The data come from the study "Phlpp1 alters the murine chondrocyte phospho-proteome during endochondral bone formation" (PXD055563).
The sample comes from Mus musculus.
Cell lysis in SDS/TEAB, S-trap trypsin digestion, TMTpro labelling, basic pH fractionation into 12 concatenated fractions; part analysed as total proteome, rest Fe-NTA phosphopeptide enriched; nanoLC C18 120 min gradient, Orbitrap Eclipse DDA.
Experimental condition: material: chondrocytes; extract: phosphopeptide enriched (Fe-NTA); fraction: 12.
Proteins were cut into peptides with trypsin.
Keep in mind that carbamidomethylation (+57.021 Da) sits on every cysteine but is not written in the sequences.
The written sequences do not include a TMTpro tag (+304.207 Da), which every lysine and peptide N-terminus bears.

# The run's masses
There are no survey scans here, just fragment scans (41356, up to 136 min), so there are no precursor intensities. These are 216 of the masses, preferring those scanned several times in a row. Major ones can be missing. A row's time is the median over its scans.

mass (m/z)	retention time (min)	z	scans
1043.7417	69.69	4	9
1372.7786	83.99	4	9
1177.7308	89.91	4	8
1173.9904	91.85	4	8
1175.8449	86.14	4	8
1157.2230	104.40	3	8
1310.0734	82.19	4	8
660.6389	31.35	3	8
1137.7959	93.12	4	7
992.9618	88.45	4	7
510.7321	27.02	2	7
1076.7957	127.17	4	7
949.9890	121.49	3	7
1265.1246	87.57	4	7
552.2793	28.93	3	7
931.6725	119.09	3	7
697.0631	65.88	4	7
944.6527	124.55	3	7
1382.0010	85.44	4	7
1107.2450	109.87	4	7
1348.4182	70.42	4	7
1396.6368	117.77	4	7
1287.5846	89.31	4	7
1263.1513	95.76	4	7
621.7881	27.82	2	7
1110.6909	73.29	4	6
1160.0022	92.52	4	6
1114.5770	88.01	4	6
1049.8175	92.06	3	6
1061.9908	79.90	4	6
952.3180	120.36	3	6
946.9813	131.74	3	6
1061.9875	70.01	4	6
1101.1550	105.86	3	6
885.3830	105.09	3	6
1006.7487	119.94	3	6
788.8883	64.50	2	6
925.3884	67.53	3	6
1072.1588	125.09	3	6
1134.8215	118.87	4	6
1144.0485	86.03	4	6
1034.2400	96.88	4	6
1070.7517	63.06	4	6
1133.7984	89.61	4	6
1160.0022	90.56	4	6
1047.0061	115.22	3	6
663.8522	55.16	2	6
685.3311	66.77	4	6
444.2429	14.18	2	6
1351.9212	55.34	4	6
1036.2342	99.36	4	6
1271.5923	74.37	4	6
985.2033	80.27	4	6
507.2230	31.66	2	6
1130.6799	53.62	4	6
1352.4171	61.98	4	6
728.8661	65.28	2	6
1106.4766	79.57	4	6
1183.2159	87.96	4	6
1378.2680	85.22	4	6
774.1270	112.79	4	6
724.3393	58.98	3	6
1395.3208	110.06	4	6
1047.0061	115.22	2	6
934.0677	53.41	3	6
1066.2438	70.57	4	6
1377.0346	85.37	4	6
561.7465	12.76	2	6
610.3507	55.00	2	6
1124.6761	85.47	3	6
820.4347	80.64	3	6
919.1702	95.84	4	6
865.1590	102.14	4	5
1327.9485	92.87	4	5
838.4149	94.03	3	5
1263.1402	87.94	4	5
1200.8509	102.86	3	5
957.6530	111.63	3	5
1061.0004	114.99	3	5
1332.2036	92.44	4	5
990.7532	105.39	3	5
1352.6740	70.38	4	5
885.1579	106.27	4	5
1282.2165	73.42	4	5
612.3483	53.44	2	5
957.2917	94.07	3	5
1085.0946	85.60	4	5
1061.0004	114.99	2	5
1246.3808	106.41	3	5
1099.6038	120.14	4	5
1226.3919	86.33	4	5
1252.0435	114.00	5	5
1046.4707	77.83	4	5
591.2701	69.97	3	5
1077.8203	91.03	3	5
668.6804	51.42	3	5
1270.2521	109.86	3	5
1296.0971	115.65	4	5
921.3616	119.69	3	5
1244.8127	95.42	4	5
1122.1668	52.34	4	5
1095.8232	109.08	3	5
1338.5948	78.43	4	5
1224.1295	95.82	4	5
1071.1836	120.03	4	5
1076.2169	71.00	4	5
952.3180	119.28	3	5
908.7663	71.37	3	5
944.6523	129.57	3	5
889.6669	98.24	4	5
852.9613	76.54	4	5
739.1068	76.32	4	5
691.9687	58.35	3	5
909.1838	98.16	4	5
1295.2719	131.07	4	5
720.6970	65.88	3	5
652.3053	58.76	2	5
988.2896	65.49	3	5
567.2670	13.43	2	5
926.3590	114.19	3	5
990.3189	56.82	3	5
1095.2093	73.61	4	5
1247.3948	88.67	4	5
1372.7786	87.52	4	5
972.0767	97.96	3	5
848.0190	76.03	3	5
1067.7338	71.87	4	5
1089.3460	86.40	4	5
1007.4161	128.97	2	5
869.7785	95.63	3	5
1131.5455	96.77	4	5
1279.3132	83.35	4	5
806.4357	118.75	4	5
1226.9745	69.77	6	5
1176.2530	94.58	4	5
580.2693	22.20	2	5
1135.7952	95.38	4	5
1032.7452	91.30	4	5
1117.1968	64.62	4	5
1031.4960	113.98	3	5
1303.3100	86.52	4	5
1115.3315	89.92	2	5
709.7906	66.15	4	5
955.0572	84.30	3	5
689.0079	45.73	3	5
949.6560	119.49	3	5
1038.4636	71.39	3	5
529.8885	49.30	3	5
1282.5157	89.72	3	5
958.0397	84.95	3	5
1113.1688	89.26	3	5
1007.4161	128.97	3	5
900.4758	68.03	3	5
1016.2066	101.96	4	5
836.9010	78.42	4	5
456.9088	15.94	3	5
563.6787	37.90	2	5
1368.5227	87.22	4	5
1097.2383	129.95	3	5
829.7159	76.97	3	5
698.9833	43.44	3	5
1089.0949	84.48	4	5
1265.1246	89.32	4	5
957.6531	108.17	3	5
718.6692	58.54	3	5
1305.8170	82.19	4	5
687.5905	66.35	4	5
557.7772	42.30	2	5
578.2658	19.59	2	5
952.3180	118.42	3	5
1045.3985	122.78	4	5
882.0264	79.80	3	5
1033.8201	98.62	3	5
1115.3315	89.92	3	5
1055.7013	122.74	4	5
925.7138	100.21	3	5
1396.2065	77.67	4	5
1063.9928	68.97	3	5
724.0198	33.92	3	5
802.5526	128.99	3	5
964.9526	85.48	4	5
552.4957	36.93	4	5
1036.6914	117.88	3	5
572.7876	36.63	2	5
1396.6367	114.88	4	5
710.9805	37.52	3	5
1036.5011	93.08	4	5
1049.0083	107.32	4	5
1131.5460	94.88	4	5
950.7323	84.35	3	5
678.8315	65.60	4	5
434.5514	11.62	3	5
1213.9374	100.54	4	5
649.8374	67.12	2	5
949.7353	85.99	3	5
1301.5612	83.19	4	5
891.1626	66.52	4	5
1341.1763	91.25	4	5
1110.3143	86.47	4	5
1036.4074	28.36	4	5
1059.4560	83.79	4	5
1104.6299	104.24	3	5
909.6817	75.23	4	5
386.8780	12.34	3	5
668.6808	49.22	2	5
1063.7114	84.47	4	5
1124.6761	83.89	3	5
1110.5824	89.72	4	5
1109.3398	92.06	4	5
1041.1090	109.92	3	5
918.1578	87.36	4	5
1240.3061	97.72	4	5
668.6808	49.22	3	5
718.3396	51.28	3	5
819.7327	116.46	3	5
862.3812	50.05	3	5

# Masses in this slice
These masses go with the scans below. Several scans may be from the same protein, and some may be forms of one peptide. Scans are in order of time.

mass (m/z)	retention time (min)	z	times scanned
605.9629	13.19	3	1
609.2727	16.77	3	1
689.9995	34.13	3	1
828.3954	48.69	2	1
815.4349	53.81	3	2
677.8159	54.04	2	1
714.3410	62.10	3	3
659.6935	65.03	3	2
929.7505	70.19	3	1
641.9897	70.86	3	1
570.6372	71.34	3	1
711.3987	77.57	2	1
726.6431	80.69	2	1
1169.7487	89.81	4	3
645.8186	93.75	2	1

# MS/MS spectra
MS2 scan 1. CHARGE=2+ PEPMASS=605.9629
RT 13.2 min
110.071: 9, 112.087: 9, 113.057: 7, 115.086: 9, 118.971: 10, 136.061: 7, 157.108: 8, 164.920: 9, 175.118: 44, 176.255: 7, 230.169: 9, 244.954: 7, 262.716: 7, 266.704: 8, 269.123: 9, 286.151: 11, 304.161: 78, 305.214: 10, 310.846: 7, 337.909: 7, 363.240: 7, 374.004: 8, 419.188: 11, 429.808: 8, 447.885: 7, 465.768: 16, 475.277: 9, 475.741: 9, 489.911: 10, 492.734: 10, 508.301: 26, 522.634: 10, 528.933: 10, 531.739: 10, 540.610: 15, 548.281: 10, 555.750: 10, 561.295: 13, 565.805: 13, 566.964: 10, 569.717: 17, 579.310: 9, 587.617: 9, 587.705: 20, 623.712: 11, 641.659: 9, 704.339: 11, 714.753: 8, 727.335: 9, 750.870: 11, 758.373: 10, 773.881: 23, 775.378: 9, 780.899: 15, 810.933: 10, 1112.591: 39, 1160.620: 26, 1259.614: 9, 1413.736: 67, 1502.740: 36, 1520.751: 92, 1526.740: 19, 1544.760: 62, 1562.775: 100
First choice: none found

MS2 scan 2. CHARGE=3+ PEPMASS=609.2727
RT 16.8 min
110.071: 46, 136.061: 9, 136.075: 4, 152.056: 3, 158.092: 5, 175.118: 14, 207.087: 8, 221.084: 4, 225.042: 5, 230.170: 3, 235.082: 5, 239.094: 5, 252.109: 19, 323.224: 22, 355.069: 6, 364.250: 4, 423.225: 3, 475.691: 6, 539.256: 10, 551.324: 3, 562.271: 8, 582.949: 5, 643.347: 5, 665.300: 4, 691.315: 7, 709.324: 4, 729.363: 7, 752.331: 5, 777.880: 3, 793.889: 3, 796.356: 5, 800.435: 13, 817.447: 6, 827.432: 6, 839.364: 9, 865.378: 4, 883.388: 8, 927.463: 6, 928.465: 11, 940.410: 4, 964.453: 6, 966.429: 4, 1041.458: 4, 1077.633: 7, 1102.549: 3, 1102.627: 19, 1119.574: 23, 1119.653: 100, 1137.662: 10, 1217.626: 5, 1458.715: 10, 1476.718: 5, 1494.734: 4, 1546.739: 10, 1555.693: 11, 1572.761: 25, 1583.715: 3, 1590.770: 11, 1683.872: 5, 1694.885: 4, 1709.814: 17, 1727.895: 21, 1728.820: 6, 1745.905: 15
First choice: HNSTTSSTS(+79.97)SGGYR
Confidence in the match: 50%
Other possibilities: HNSTTSST(+79.97)SSGGYR 25%; HNSTTSS(+79.97)TSSGGYR 10%
Source protein: Abl interactor 1 (Abi1, Q8CBW3)
Interpreted peaks, assuming the first: {"175.118": "y1", "539.256": "y5", "643.347": "b3", "423.225": "b5++", "158.092": "y1-NH3", "709.324": "y7-H3PO4", "796.356": "y8-H3PO4", "883.388": "y9-H3PO4", "827.432": "b5-H2O", "1102.549": "b8-H2O", "110.071": "imm(H)", "136.075": "imm(Y)"}

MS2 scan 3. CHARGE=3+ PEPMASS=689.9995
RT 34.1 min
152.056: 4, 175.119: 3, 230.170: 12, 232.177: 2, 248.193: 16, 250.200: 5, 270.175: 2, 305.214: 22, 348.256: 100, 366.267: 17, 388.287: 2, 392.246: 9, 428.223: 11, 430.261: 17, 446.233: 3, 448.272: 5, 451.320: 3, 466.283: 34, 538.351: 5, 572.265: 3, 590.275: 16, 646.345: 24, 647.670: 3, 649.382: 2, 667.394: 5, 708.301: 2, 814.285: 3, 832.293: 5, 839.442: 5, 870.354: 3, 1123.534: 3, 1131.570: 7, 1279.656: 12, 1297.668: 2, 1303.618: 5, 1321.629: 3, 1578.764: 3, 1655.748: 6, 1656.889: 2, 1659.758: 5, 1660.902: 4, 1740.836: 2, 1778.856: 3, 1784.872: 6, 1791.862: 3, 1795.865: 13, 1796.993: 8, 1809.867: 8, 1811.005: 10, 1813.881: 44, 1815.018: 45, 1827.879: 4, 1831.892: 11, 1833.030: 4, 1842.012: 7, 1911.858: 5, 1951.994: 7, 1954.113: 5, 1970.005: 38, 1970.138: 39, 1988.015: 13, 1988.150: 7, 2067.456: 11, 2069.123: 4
First choice: SPS(+79.97)DAGRSSGDESK
Confidence in the match: 70%
Other possibilities: SPSDAGRSS(+79.97)GDESK 10%; SPSDAGRS(+79.97)SGDESK 5%
Source protein: Neuron navigator 2 (Nav2, V9GXT3)
Interpreted peaks, assuming the first: {"451.320": "y1", "538.351": "y2", "667.394": "y3", "839.442": "y5", "1297.668": "y10", "392.246": "b1", "649.382": "y3-H2O", "1279.656": "y10-H2O", "1578.764": "y13-H3PO4", "1131.570": "b9-H3PO4", "1303.618": "b11-H3PO4", "305.214": "whole tag"}

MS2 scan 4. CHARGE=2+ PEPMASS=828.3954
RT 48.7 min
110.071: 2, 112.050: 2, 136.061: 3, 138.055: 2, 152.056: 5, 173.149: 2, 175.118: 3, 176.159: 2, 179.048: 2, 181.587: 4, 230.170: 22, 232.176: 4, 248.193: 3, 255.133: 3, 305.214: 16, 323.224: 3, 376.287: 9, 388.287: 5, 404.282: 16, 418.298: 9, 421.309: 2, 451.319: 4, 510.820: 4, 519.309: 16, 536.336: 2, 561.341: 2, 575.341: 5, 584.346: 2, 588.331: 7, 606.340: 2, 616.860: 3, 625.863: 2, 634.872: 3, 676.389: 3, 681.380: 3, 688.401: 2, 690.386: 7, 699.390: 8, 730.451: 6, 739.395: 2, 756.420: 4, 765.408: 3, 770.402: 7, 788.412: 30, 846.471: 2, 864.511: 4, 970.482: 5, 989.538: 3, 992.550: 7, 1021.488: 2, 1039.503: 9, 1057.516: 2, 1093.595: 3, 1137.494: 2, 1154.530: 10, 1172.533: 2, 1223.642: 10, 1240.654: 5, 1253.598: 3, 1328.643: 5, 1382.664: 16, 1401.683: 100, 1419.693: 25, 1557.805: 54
First choice: VDS(+79.97)KETEC
Confidence in the match: 65%
Other possibilities: VDSKET(+79.97)EC 30%
Source protein: Disintegrin and metalloproteinase domain-containing protein 17 (Adam17, Q9Z0F8)
Interpreted peaks, assuming the first: {"179.048": "y1", "970.482": "y5", "404.282": "b1", "519.309": "b2", "1039.503": "y6-H3PO4", "1154.530": "y7-H3PO4", "588.331": "b3-H3PO4", "510.820": "b4-H3PO4++", "575.341": "b5-H3PO4++", "625.863": "b6-H3PO4++", "690.386": "b7-H3PO4++", "376.287": "a1", "305.214": "whole tag"}

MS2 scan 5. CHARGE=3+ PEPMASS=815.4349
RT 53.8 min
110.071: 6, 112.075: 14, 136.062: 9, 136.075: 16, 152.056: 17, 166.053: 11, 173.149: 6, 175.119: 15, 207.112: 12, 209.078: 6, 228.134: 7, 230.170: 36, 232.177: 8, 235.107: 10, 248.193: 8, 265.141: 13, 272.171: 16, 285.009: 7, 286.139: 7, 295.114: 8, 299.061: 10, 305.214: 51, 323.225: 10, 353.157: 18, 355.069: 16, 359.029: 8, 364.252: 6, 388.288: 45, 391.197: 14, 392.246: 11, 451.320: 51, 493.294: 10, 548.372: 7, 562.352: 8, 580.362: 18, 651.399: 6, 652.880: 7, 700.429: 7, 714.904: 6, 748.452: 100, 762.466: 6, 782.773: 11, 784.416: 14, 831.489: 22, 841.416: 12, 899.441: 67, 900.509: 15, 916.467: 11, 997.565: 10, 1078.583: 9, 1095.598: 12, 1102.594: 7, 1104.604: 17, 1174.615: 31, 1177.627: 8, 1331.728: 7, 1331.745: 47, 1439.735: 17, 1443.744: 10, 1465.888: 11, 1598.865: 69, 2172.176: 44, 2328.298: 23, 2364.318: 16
First choice: STYQDKPST(+79.97)PAEK
Confidence in the match: 90%
Other possibilities: STYQDKPS(+79.97)TPAEK 10%
Source protein: Calpastatin (Cast, P51125)
Interpreted peaks, assuming the first: {"451.320": "y1", "580.362": "y2", "651.399": "y3", "748.452": "y4", "392.246": "b1", "493.294": "b2", "784.416": "b4", "899.441": "b5", "1331.745": "b6", "714.904": "b7++", "562.352": "y2-H2O", "831.489": "y5-H3PO4", "1598.865": "b9-H3PO4", "364.252": "a1", "782.773": "parent-H3PO4+++", "136.075": "imm(Y)", "305.214": "whole tag"}

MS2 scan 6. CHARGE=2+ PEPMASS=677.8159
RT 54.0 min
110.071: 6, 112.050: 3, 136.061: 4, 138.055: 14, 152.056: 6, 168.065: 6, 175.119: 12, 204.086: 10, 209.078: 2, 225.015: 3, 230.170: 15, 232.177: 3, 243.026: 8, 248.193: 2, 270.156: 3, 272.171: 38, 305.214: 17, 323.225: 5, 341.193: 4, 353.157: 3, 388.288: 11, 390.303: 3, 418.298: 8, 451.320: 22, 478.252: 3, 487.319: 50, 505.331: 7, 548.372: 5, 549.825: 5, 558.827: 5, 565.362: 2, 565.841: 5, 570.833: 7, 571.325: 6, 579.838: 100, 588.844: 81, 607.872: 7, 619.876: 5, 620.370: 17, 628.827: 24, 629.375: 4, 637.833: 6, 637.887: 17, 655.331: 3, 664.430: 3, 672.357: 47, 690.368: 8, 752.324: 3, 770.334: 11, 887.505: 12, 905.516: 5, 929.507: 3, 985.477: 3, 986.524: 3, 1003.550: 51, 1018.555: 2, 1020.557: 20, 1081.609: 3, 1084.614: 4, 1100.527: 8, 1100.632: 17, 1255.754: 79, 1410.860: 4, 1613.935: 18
First choice: LS(+79.97)PPHS(+79.97)PR
Confidence in the match: 99%
Source protein: Rho guanine nucleotide exchange factor 2 (Arhgef2, Q60875)
Interpreted peaks: {"175.119": "y1", "272.171": "y2", "770.334": "y6", "418.298": "b1", "341.193": "y3-H3PO4", "478.252": "y4-H3PO4", "672.357": "y6-H3PO4", "752.324": "y6-H2O", "487.319": "b2-H3PO4", "985.477": "b6-H3PO4", "390.303": "a1", "628.827": "parent-H3PO4++", "110.071": "imm(H)", "305.214": "whole tag"}

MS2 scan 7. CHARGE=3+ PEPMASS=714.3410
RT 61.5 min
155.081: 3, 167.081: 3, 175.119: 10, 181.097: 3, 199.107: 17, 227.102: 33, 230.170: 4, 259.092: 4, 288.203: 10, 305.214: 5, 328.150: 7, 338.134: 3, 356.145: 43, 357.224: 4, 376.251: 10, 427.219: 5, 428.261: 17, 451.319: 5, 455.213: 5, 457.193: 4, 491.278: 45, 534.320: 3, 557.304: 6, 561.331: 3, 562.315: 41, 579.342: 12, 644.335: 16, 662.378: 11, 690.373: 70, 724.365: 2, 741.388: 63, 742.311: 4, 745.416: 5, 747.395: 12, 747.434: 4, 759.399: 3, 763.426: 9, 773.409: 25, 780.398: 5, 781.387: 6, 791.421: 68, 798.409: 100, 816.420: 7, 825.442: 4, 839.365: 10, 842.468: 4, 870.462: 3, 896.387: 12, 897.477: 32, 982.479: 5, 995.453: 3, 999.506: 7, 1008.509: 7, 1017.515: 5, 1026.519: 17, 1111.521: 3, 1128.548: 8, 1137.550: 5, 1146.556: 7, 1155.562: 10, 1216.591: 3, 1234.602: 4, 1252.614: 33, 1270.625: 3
First choice: ADAQTPEEVGPSEAS(+79.97)LR
Confidence in the match: 99%
Source protein: Vacuolar ATPase assembly protein VMA22 (Vma22, Q8VE99)
Interpreted peaks: {"175.119": "y1", "288.203": "y2", "742.311": "y6", "839.365": "y7", "896.387": "y8", "995.453": "y9", "376.251": "b1", "491.278": "b2", "562.315": "b3", "690.373": "b4", "791.421": "b5", "1017.515": "b7", "1146.556": "b8", "357.224": "y3-H3PO4", "428.261": "y4-H3PO4", "557.304": "y5-H3PO4", "644.335": "y6-H3PO4", "741.388": "y7-H3PO4", "798.409": "y8-H3PO4", "897.477": "y9-H3PO4", "1026.519": "y10-H3PO4", "1155.562": "y11-H3PO4", "1252.614": "y12-H3PO4", "773.409": "b5-H2O", "870.462": "b6-H2O", "999.506": "b7-H2O", "1128.548": "b8-H2O", "534.320": "a3", "662.378": "a4", "763.426": "a5", "155.081": "internal GP", "181.097": "internal TP-H2O", "199.107": "internal TP", "227.102": "internal PE", "259.092": "internal EE", "328.150": "internal TPE", "338.134": "internal PEE-H2O", "356.145": "internal PEE", "455.213": "internal PEEV", "457.193": "internal TPEE", "305.214": "whole tag"}

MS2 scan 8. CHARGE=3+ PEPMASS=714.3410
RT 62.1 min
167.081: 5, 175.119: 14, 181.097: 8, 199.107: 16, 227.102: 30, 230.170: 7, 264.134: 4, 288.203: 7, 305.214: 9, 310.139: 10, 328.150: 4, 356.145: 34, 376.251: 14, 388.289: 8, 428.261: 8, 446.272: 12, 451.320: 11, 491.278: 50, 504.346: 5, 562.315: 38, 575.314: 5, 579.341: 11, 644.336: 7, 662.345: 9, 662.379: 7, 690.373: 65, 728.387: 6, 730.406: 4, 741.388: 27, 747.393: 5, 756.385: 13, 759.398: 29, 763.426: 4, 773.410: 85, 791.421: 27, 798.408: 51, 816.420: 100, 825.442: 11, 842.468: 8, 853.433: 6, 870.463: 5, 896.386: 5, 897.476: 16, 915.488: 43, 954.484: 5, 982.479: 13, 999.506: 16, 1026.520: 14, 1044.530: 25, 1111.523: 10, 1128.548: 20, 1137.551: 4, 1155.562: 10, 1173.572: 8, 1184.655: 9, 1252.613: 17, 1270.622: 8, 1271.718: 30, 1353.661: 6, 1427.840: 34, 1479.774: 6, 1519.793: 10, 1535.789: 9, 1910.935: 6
Same precursor as scan 7. A modification may sit on another residue here, which would move the fragments between the two sites. The peaks in common include scan 7's b1, b2, b3, b4, y1 and y2.
First choice: ADAQT(+79.97)PEEVGPSEASLR
Confidence in the match: 99%
Source protein: Vacuolar ATPase assembly protein VMA22 (Vma22, Q8VE99)
Interpreted peaks: {"175.119": "y1", "288.203": "y2", "446.272": "y4", "575.314": "y5", "662.345": "y6", "759.398": "y7", "816.420": "y8", "915.488": "y9", "1044.530": "y10", "1173.572": "y11", "1270.622": "y12", "376.251": "b1", "491.278": "b2", "562.315": "b3", "690.373": "b4", "428.261": "y4-H2O", "644.336": "y6-H2O", "741.388": "y7-H2O", "798.408": "y8-H2O", "897.476": "y9-H2O", "1026.520": "y10-H2O", "1155.562": "y11-H2O", "1252.613": "y12-H2O", "1353.661": "y13-H3PO4", "773.410": "b5-H3PO4", "870.463": "b6-H3PO4", "999.506": "b7-H3PO4", "1128.548": "b8-H3PO4", "662.379": "a4", "199.107": "internal PE-CO", "227.102": "internal PE", "356.145": "internal PEE", "305.214": "whole tag"}

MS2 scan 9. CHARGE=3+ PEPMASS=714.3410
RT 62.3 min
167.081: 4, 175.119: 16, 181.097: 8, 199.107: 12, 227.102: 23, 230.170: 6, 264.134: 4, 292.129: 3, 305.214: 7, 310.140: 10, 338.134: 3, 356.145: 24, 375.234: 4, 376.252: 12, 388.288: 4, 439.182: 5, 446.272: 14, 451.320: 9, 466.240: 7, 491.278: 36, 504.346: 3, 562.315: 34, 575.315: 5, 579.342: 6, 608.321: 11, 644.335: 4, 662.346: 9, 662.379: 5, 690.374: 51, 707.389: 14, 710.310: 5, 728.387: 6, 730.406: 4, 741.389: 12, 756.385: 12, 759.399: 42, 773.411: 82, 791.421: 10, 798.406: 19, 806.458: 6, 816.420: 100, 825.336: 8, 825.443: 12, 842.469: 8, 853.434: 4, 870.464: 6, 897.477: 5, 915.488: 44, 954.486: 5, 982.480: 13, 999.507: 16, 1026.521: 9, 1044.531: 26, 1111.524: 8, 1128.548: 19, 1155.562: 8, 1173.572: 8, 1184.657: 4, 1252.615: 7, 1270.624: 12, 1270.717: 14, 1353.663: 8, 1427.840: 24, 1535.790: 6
Same precursor as scan 7. A modification may sit on another residue here, which would move the fragments between the two sites. The peaks in common include scan 7's b1, b2, b3, b4 and y1.
First choice: ADAQT(+79.97)PEEVGPSEASLR
Confidence in the match: 99%
Source protein: Vacuolar ATPase assembly protein VMA22 (Vma22, Q8VE99)
Interpreted peaks: {"175.119": "y1", "375.234": "y3", "446.272": "y4", "575.315": "y5", "662.346": "y6", "759.399": "y7", "816.420": "y8", "915.488": "y9", "1044.531": "y10", "1173.572": "y11", "1270.624": "y12", "376.252": "b1", "491.278": "b2", "562.315": "b3", "690.374": "b4", "644.335": "y6-H2O", "741.389": "y7-H2O", "798.406": "y8-H2O", "897.477": "y9-H2O", "1026.521": "y10-H2O", "1155.562": "y11-H2O", "1252.615": "y12-H2O", "1353.663": "y13-H3PO4", "773.411": "b5-H3PO4", "870.464": "b6-H3PO4", "999.507": "b7-H3PO4", "1128.548": "b8-H3PO4", "662.379": "a4", "199.107": "internal PE-CO", "227.102": "internal PE", "338.134": "internal PEE-H2O", "356.145": "internal PEE", "305.214": "whole tag"}

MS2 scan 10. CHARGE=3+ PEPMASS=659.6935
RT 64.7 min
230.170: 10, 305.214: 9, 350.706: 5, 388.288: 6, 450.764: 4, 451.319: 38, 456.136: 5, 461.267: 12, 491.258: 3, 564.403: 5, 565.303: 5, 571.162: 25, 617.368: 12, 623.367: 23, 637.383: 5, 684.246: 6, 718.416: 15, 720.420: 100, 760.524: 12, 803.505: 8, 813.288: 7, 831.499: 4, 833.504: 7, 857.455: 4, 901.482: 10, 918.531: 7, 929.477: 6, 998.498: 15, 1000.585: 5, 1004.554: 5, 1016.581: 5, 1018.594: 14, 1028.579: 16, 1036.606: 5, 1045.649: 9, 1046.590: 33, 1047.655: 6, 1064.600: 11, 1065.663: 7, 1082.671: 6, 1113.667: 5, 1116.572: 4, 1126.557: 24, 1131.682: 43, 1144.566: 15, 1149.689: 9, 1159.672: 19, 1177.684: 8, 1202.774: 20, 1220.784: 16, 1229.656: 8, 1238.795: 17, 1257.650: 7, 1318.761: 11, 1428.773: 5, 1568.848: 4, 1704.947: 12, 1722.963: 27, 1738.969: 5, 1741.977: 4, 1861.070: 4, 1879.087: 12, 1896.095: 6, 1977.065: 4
First choice: RSS(+79.97)TLSQLPGDK
Confidence in the match: 55%
Other possibilities: RS(+79.97)STLSQLPGDK 30%; RSST(+79.97)LSQLPGDK 15%
Source protein: C-Jun-amino-terminal kinase-interacting protein 4 (Spag9, Q58A65)
Interpreted peaks, assuming the first: {"451.319": "y1", "623.367": "y3", "720.420": "y4", "833.504": "y5", "929.477": "b5", "1144.566": "b7", "1257.650": "b8", "617.368": "b3-H3PO4", "718.416": "b4-H3PO4", "831.499": "b5-H3PO4", "918.531": "b6-H3PO4", "998.498": "b6-H2O", "1046.590": "b7-H3PO4", "1126.557": "b7-H2O", "1159.672": "b8-H3PO4", "1428.773": "b11-H3PO4", "901.482": "a5", "1116.572": "a7", "1229.656": "a8", "1977.065": "parent", "305.214": "whole tag"}

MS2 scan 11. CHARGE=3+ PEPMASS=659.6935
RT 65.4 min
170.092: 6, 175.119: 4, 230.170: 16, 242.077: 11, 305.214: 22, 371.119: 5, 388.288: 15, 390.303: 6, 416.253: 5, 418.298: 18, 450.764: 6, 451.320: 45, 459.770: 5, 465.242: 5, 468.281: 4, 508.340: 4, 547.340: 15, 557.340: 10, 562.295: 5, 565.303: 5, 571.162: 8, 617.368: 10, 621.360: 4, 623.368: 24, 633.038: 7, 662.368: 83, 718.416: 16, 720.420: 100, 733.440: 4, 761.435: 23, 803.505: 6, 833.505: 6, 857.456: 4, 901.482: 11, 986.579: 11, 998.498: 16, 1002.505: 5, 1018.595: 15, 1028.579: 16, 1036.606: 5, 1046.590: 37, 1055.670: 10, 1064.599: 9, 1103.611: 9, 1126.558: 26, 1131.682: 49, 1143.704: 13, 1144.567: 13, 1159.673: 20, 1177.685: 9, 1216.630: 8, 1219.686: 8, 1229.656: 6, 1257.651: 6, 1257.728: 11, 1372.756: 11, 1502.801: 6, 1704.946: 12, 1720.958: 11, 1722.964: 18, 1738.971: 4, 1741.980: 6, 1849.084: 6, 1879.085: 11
First choice: RSS(+79.97)TLSQLPGDK
Confidence in the match: 45%
Other possibilities: RSST(+79.97)LSQLPGDK 30%; RS(+79.97)STLSQLPGDK 20%
Source protein: C-Jun-amino-terminal kinase-interacting protein 4 (Spag9, Q58A65)
Interpreted peaks, assuming the first: {"451.320": "y1", "623.368": "y3", "720.420": "y4", "833.505": "y5", "465.242": "b5++", "1144.567": "b7", "1257.651": "b8", "617.368": "b3-H3PO4", "718.416": "b4-H3PO4", "416.253": "b5-H3PO4++", "998.498": "b6-H2O", "459.770": "b6-H3PO4++", "1046.590": "b7-H3PO4", "1126.558": "b7-H2O", "1159.673": "b8-H3PO4", "1229.656": "a8", "305.214": "whole tag"}

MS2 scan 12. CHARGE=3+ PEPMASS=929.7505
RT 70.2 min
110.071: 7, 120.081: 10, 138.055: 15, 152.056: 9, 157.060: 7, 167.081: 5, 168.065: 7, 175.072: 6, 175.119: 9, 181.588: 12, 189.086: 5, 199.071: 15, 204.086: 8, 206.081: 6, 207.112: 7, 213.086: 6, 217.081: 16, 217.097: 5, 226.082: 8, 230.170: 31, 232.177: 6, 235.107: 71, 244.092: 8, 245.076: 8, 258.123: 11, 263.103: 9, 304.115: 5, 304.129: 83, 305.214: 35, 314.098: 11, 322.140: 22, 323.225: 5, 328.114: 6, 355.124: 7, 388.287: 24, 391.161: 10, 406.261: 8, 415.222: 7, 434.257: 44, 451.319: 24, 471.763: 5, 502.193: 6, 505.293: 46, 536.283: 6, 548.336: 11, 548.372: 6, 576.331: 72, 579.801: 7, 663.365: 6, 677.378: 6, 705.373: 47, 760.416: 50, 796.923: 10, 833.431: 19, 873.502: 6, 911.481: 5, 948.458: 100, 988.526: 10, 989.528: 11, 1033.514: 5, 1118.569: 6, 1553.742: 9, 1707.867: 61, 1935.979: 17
First choice: EAAEQDPDKDIDESESSS(+79.97)F
Confidence in the match: 80%
Other possibilities: EAAEQDPDKDIDESESS(+79.97)SF 15%
Source protein: Crooked neck-like protein 1 (Crnkl1, P63154)
Interpreted peaks, assuming the first: {"434.257": "b1", "505.293": "b2", "576.331": "b3", "705.373": "b4", "833.431": "b5", "948.458": "b6", "796.923": "b9++", "1707.867": "b10", "1935.979": "b12", "235.107": "y2-H3PO4", "322.140": "y3-H3PO4", "406.261": "a1", "548.336": "a3", "677.378": "a4", "157.060": "internal SS-H2O", "175.072": "internal SS", "189.086": "internal ES-CO", "199.071": "internal ES-H2O", "213.086": "internal DP", "217.081": "internal ES", "244.092": "internal QD", "245.076": "internal DE", "304.115": "internal SES", "328.114": "internal DPD", "663.365": "internal DKD", "760.416": "internal DPDK", "873.502": "internal PDKDI", "988.526": "internal PDKDID", "120.081": "imm(F)", "305.214": "whole tag", "989.528": "internal PDKDID isotope"}

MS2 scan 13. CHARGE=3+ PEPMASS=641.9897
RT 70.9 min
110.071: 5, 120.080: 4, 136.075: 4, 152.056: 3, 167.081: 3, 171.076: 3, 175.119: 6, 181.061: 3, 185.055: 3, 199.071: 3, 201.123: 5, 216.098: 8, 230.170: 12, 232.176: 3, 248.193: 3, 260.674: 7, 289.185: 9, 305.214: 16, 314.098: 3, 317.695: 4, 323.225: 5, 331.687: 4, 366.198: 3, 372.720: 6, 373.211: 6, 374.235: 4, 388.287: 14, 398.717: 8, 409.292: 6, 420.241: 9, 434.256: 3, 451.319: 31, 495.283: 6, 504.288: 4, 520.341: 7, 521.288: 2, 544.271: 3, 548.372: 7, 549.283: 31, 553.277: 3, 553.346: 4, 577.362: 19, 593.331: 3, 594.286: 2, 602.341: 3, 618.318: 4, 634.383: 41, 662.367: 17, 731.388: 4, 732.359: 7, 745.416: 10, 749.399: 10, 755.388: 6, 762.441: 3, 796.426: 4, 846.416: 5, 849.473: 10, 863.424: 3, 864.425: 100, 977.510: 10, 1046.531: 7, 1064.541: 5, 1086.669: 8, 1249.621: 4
First choice: DELSDISQGGS(+79.97)K
Confidence in the match: 99%
Source protein: C-Jun-amino-terminal kinase-interacting protein 4 (Spag9, Q58A65)
Interpreted peaks: {"451.319": "y1", "618.318": "y2", "732.359": "y4", "420.241": "b1", "549.283": "b2", "662.367": "b3", "749.399": "b4", "864.425": "b5", "977.510": "b6", "1064.541": "b7", "1249.621": "b9", "520.341": "y2-H3PO4", "260.674": "y2-H3PO4++", "577.362": "y3-H3PO4", "289.185": "y3-H3PO4++", "317.695": "y4-H3PO4++", "762.441": "y5-H3PO4", "849.473": "y6-H3PO4", "731.388": "b4-H2O", "846.416": "b5-H2O", "1046.531": "b7-H2O", "521.288": "a2", "201.123": "internal LS", "216.098": "internal SQ", "305.214": "whole tag"}

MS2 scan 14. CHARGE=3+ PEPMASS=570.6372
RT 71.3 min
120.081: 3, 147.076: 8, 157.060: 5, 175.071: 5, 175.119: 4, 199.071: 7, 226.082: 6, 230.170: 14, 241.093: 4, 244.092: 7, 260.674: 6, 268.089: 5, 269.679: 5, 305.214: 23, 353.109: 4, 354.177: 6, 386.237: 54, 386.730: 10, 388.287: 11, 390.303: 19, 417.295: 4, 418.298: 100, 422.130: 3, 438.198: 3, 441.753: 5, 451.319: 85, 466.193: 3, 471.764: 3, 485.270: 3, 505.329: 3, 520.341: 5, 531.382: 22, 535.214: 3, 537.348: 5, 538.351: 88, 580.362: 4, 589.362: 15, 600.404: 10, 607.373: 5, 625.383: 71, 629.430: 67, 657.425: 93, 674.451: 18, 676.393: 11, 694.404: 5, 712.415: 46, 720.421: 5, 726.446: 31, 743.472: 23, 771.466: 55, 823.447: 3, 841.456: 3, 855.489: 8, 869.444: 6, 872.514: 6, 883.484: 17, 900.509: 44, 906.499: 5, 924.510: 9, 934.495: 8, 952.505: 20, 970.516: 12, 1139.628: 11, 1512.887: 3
First choice: LLS(+79.97)GNESSSK
Confidence in the match: 99%
Source protein: Protein FAM133B (Fam133b, Q9CVI2)
Interpreted peaks: {"451.319": "y1", "538.351": "y2", "269.679": "y2++", "625.383": "y3", "712.415": "y4", "841.456": "y5", "418.298": "b1", "531.382": "b2", "869.444": "b5", "520.341": "y2-H2O", "260.674": "y2-H2O++", "607.373": "y3-H2O", "694.404": "y4-H2O", "823.447": "y5-H2O", "600.404": "b3-H3PO4", "657.425": "b4-H3PO4", "771.466": "b5-H3PO4", "900.509": "b6-H3PO4", "390.303": "a1", "147.076": "internal SS-CO", "157.060": "internal SS-H2O", "175.071": "internal SS", "226.082": "internal NE-H2O", "244.092": "internal NE", "305.214": "whole tag"}

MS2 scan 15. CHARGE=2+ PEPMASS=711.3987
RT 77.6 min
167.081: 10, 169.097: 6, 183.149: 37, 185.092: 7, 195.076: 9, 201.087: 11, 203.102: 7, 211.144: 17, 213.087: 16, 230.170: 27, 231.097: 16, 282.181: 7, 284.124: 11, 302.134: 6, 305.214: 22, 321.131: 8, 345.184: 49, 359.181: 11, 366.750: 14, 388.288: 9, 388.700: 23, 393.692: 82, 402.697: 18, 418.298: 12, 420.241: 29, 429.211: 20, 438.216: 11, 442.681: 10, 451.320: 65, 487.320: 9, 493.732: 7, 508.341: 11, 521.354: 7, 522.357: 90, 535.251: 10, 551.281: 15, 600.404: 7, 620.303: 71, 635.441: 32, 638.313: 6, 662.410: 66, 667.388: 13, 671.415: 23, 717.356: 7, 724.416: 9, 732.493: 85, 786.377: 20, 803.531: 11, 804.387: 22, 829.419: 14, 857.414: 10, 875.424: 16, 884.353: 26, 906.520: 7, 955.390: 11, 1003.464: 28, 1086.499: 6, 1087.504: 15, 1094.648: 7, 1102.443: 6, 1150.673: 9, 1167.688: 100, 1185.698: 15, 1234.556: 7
First choice: LS(+79.97)LSEGK
Confidence in the match: 90%
Source protein: Cytokine-like nuclear factor N-PAC (Glyr1, Q922P9)
Interpreted peaks: {"451.320": "y1", "508.341": "y2", "724.416": "y4", "418.298": "b1", "906.520": "y6-H3PO4", "487.320": "b2-H3PO4", "600.404": "b3-H3PO4", "662.410": "parent-H3PO4++", "305.214": "whole tag"}

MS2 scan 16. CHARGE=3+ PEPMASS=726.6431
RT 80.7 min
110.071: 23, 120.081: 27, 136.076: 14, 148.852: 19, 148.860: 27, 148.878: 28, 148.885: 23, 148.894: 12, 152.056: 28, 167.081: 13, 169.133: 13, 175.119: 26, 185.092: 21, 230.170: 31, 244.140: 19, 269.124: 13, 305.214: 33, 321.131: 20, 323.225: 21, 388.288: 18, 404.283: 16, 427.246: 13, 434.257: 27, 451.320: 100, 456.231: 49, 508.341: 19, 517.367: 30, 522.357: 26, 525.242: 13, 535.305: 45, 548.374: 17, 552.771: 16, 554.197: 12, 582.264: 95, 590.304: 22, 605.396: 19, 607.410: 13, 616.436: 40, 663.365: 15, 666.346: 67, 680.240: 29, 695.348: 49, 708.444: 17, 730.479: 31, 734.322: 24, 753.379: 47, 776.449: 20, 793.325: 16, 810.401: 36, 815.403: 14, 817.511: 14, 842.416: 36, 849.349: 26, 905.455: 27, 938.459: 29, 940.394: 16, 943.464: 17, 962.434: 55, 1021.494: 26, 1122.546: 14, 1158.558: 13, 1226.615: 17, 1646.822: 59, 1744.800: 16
First choice: ETMSGQTTFLGS(+79.97)PDS(+79.97)R
Confidence in the match: 99%
Source protein: Oxysterol-binding protein-related protein 5 (Osbpl5, Q9ER64)
Interpreted peaks: {"175.119": "y1", "554.197": "y4", "434.257": "b1", "535.305": "b2", "666.346": "b3", "753.379": "b4", "810.401": "b5", "938.459": "b6", "244.140": "y2-H3PO4", "680.240": "y6-H3PO4", "793.325": "y7-H3PO4", "940.394": "y8-H3PO4", "1021.494": "b7-H2O", "1122.546": "b8-H2O", "120.081": "imm(F)", "305.214": "whole tag"}

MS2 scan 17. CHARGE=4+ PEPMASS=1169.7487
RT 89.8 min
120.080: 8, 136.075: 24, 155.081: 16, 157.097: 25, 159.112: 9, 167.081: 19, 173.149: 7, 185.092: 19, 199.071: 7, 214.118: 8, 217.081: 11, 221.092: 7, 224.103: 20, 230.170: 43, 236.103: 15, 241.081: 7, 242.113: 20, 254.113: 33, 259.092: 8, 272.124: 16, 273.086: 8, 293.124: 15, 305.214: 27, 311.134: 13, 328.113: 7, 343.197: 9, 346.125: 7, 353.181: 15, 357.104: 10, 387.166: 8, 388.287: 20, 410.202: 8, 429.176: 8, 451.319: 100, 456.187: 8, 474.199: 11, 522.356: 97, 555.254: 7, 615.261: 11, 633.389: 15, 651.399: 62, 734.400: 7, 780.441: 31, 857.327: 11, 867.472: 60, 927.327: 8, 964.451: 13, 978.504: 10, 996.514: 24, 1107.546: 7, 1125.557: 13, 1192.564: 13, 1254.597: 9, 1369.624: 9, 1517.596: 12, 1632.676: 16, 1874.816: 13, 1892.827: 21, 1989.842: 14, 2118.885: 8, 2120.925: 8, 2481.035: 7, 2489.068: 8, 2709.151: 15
First choice: not identified

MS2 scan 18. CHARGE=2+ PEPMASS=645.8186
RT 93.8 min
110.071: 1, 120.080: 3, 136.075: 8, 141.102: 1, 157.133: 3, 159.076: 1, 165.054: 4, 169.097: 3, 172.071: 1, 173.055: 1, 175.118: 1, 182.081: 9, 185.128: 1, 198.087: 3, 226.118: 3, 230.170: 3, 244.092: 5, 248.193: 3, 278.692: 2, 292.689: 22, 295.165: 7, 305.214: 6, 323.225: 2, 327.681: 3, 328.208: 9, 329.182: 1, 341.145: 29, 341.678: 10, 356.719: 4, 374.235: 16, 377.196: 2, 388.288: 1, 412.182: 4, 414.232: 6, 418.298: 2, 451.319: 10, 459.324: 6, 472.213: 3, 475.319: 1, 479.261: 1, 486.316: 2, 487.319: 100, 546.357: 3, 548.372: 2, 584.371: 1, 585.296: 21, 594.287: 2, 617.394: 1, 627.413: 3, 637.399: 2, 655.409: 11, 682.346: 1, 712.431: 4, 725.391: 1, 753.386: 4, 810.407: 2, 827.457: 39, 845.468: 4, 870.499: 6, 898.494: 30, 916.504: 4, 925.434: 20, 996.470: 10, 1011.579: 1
First choice: S(+79.97)LPAGDALY
Confidence in the match: 99%
Source protein: Rho guanine nucleotide exchange factor 2 (Arhgef2, Q60875)
Interpreted peaks: {"182.081": "y1", "295.165": "y2", "472.213": "b1", "585.296": "b2", "682.346": "b3", "753.386": "b4", "810.407": "b5", "925.434": "b6", "996.470": "b7", "487.319": "b2-H3PO4", "584.371": "b3-H3PO4", "655.409": "b4-H3PO4", "712.431": "b5-H3PO4", "827.457": "b6-H3PO4", "898.494": "b7-H3PO4", "1011.579": "b8-H3PO4", "725.391": "a4", "141.102": "internal PA-CO", "157.133": "internal AL-CO", "169.097": "internal PA", "173.055": "internal GD", "185.128": "internal AL", "226.118": "internal PAG", "244.092": "internal AGD", "341.145": "internal PAGD", "412.182": "internal PAGDA", "136.075": "imm(Y)", "305.214": "whole tag"}

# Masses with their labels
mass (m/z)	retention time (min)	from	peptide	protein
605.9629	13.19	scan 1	unlabelled	-
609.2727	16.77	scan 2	HNSTTSSTS(+79.97)SGGYR (site uncertain)	Abi1
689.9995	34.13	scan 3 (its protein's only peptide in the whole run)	SPS(+79.97)DAGRSSGDESK (site uncertain)	Nav2 (rests on one peptide)
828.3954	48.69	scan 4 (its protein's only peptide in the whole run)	VDS(+79.97)KETEC (site uncertain)	Adam17 (rests on one peptide)
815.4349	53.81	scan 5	STYQDKPST(+79.97)PAEK (site uncertain)	Cast
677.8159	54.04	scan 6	LS(+79.97)PPHS(+79.97)PR	Arhgef2
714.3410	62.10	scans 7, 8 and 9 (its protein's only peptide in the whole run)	ADAQT(+79.97)PEEVGPSEASLR	Vma22 (rests on one peptide)
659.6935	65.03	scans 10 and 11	RSS(+79.97)TLSQLPGDK (site uncertain)	Spag9
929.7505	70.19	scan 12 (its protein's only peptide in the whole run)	EAAEQDPDKDIDESESSS(+79.97)F (site uncertain)	Crnkl1 (rests on one peptide)
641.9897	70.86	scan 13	DELSDISQGGS(+79.97)K	Spag9
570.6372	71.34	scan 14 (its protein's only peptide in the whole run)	LLS(+79.97)GNESSSK	Fam133b (rests on one peptide)
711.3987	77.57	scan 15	LS(+79.97)LSEGK	Glyr1
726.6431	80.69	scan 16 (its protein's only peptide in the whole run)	ETMSGQTTFLGS(+79.97)PDS(+79.97)R	Osbpl5 (rests on one peptide)
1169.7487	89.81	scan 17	unlabelled	-
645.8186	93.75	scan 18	S(+79.97)LPAGDALY	Arhgef2

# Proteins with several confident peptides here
- Scans 6 and 18: 2 peptides of Rho guanine nucleotide exchange factor 2 (Arhgef2, Q60875). These scans cover residues 885-893 and 954-961 of its 985 residues.
- Scans 10, 11 and 13: 2 peptides of C-Jun-amino-terminal kinase-interacting protein 4 (Spag9, Q58A65). These scans cover residues 262-273 and 592-603 of its 1321 residues.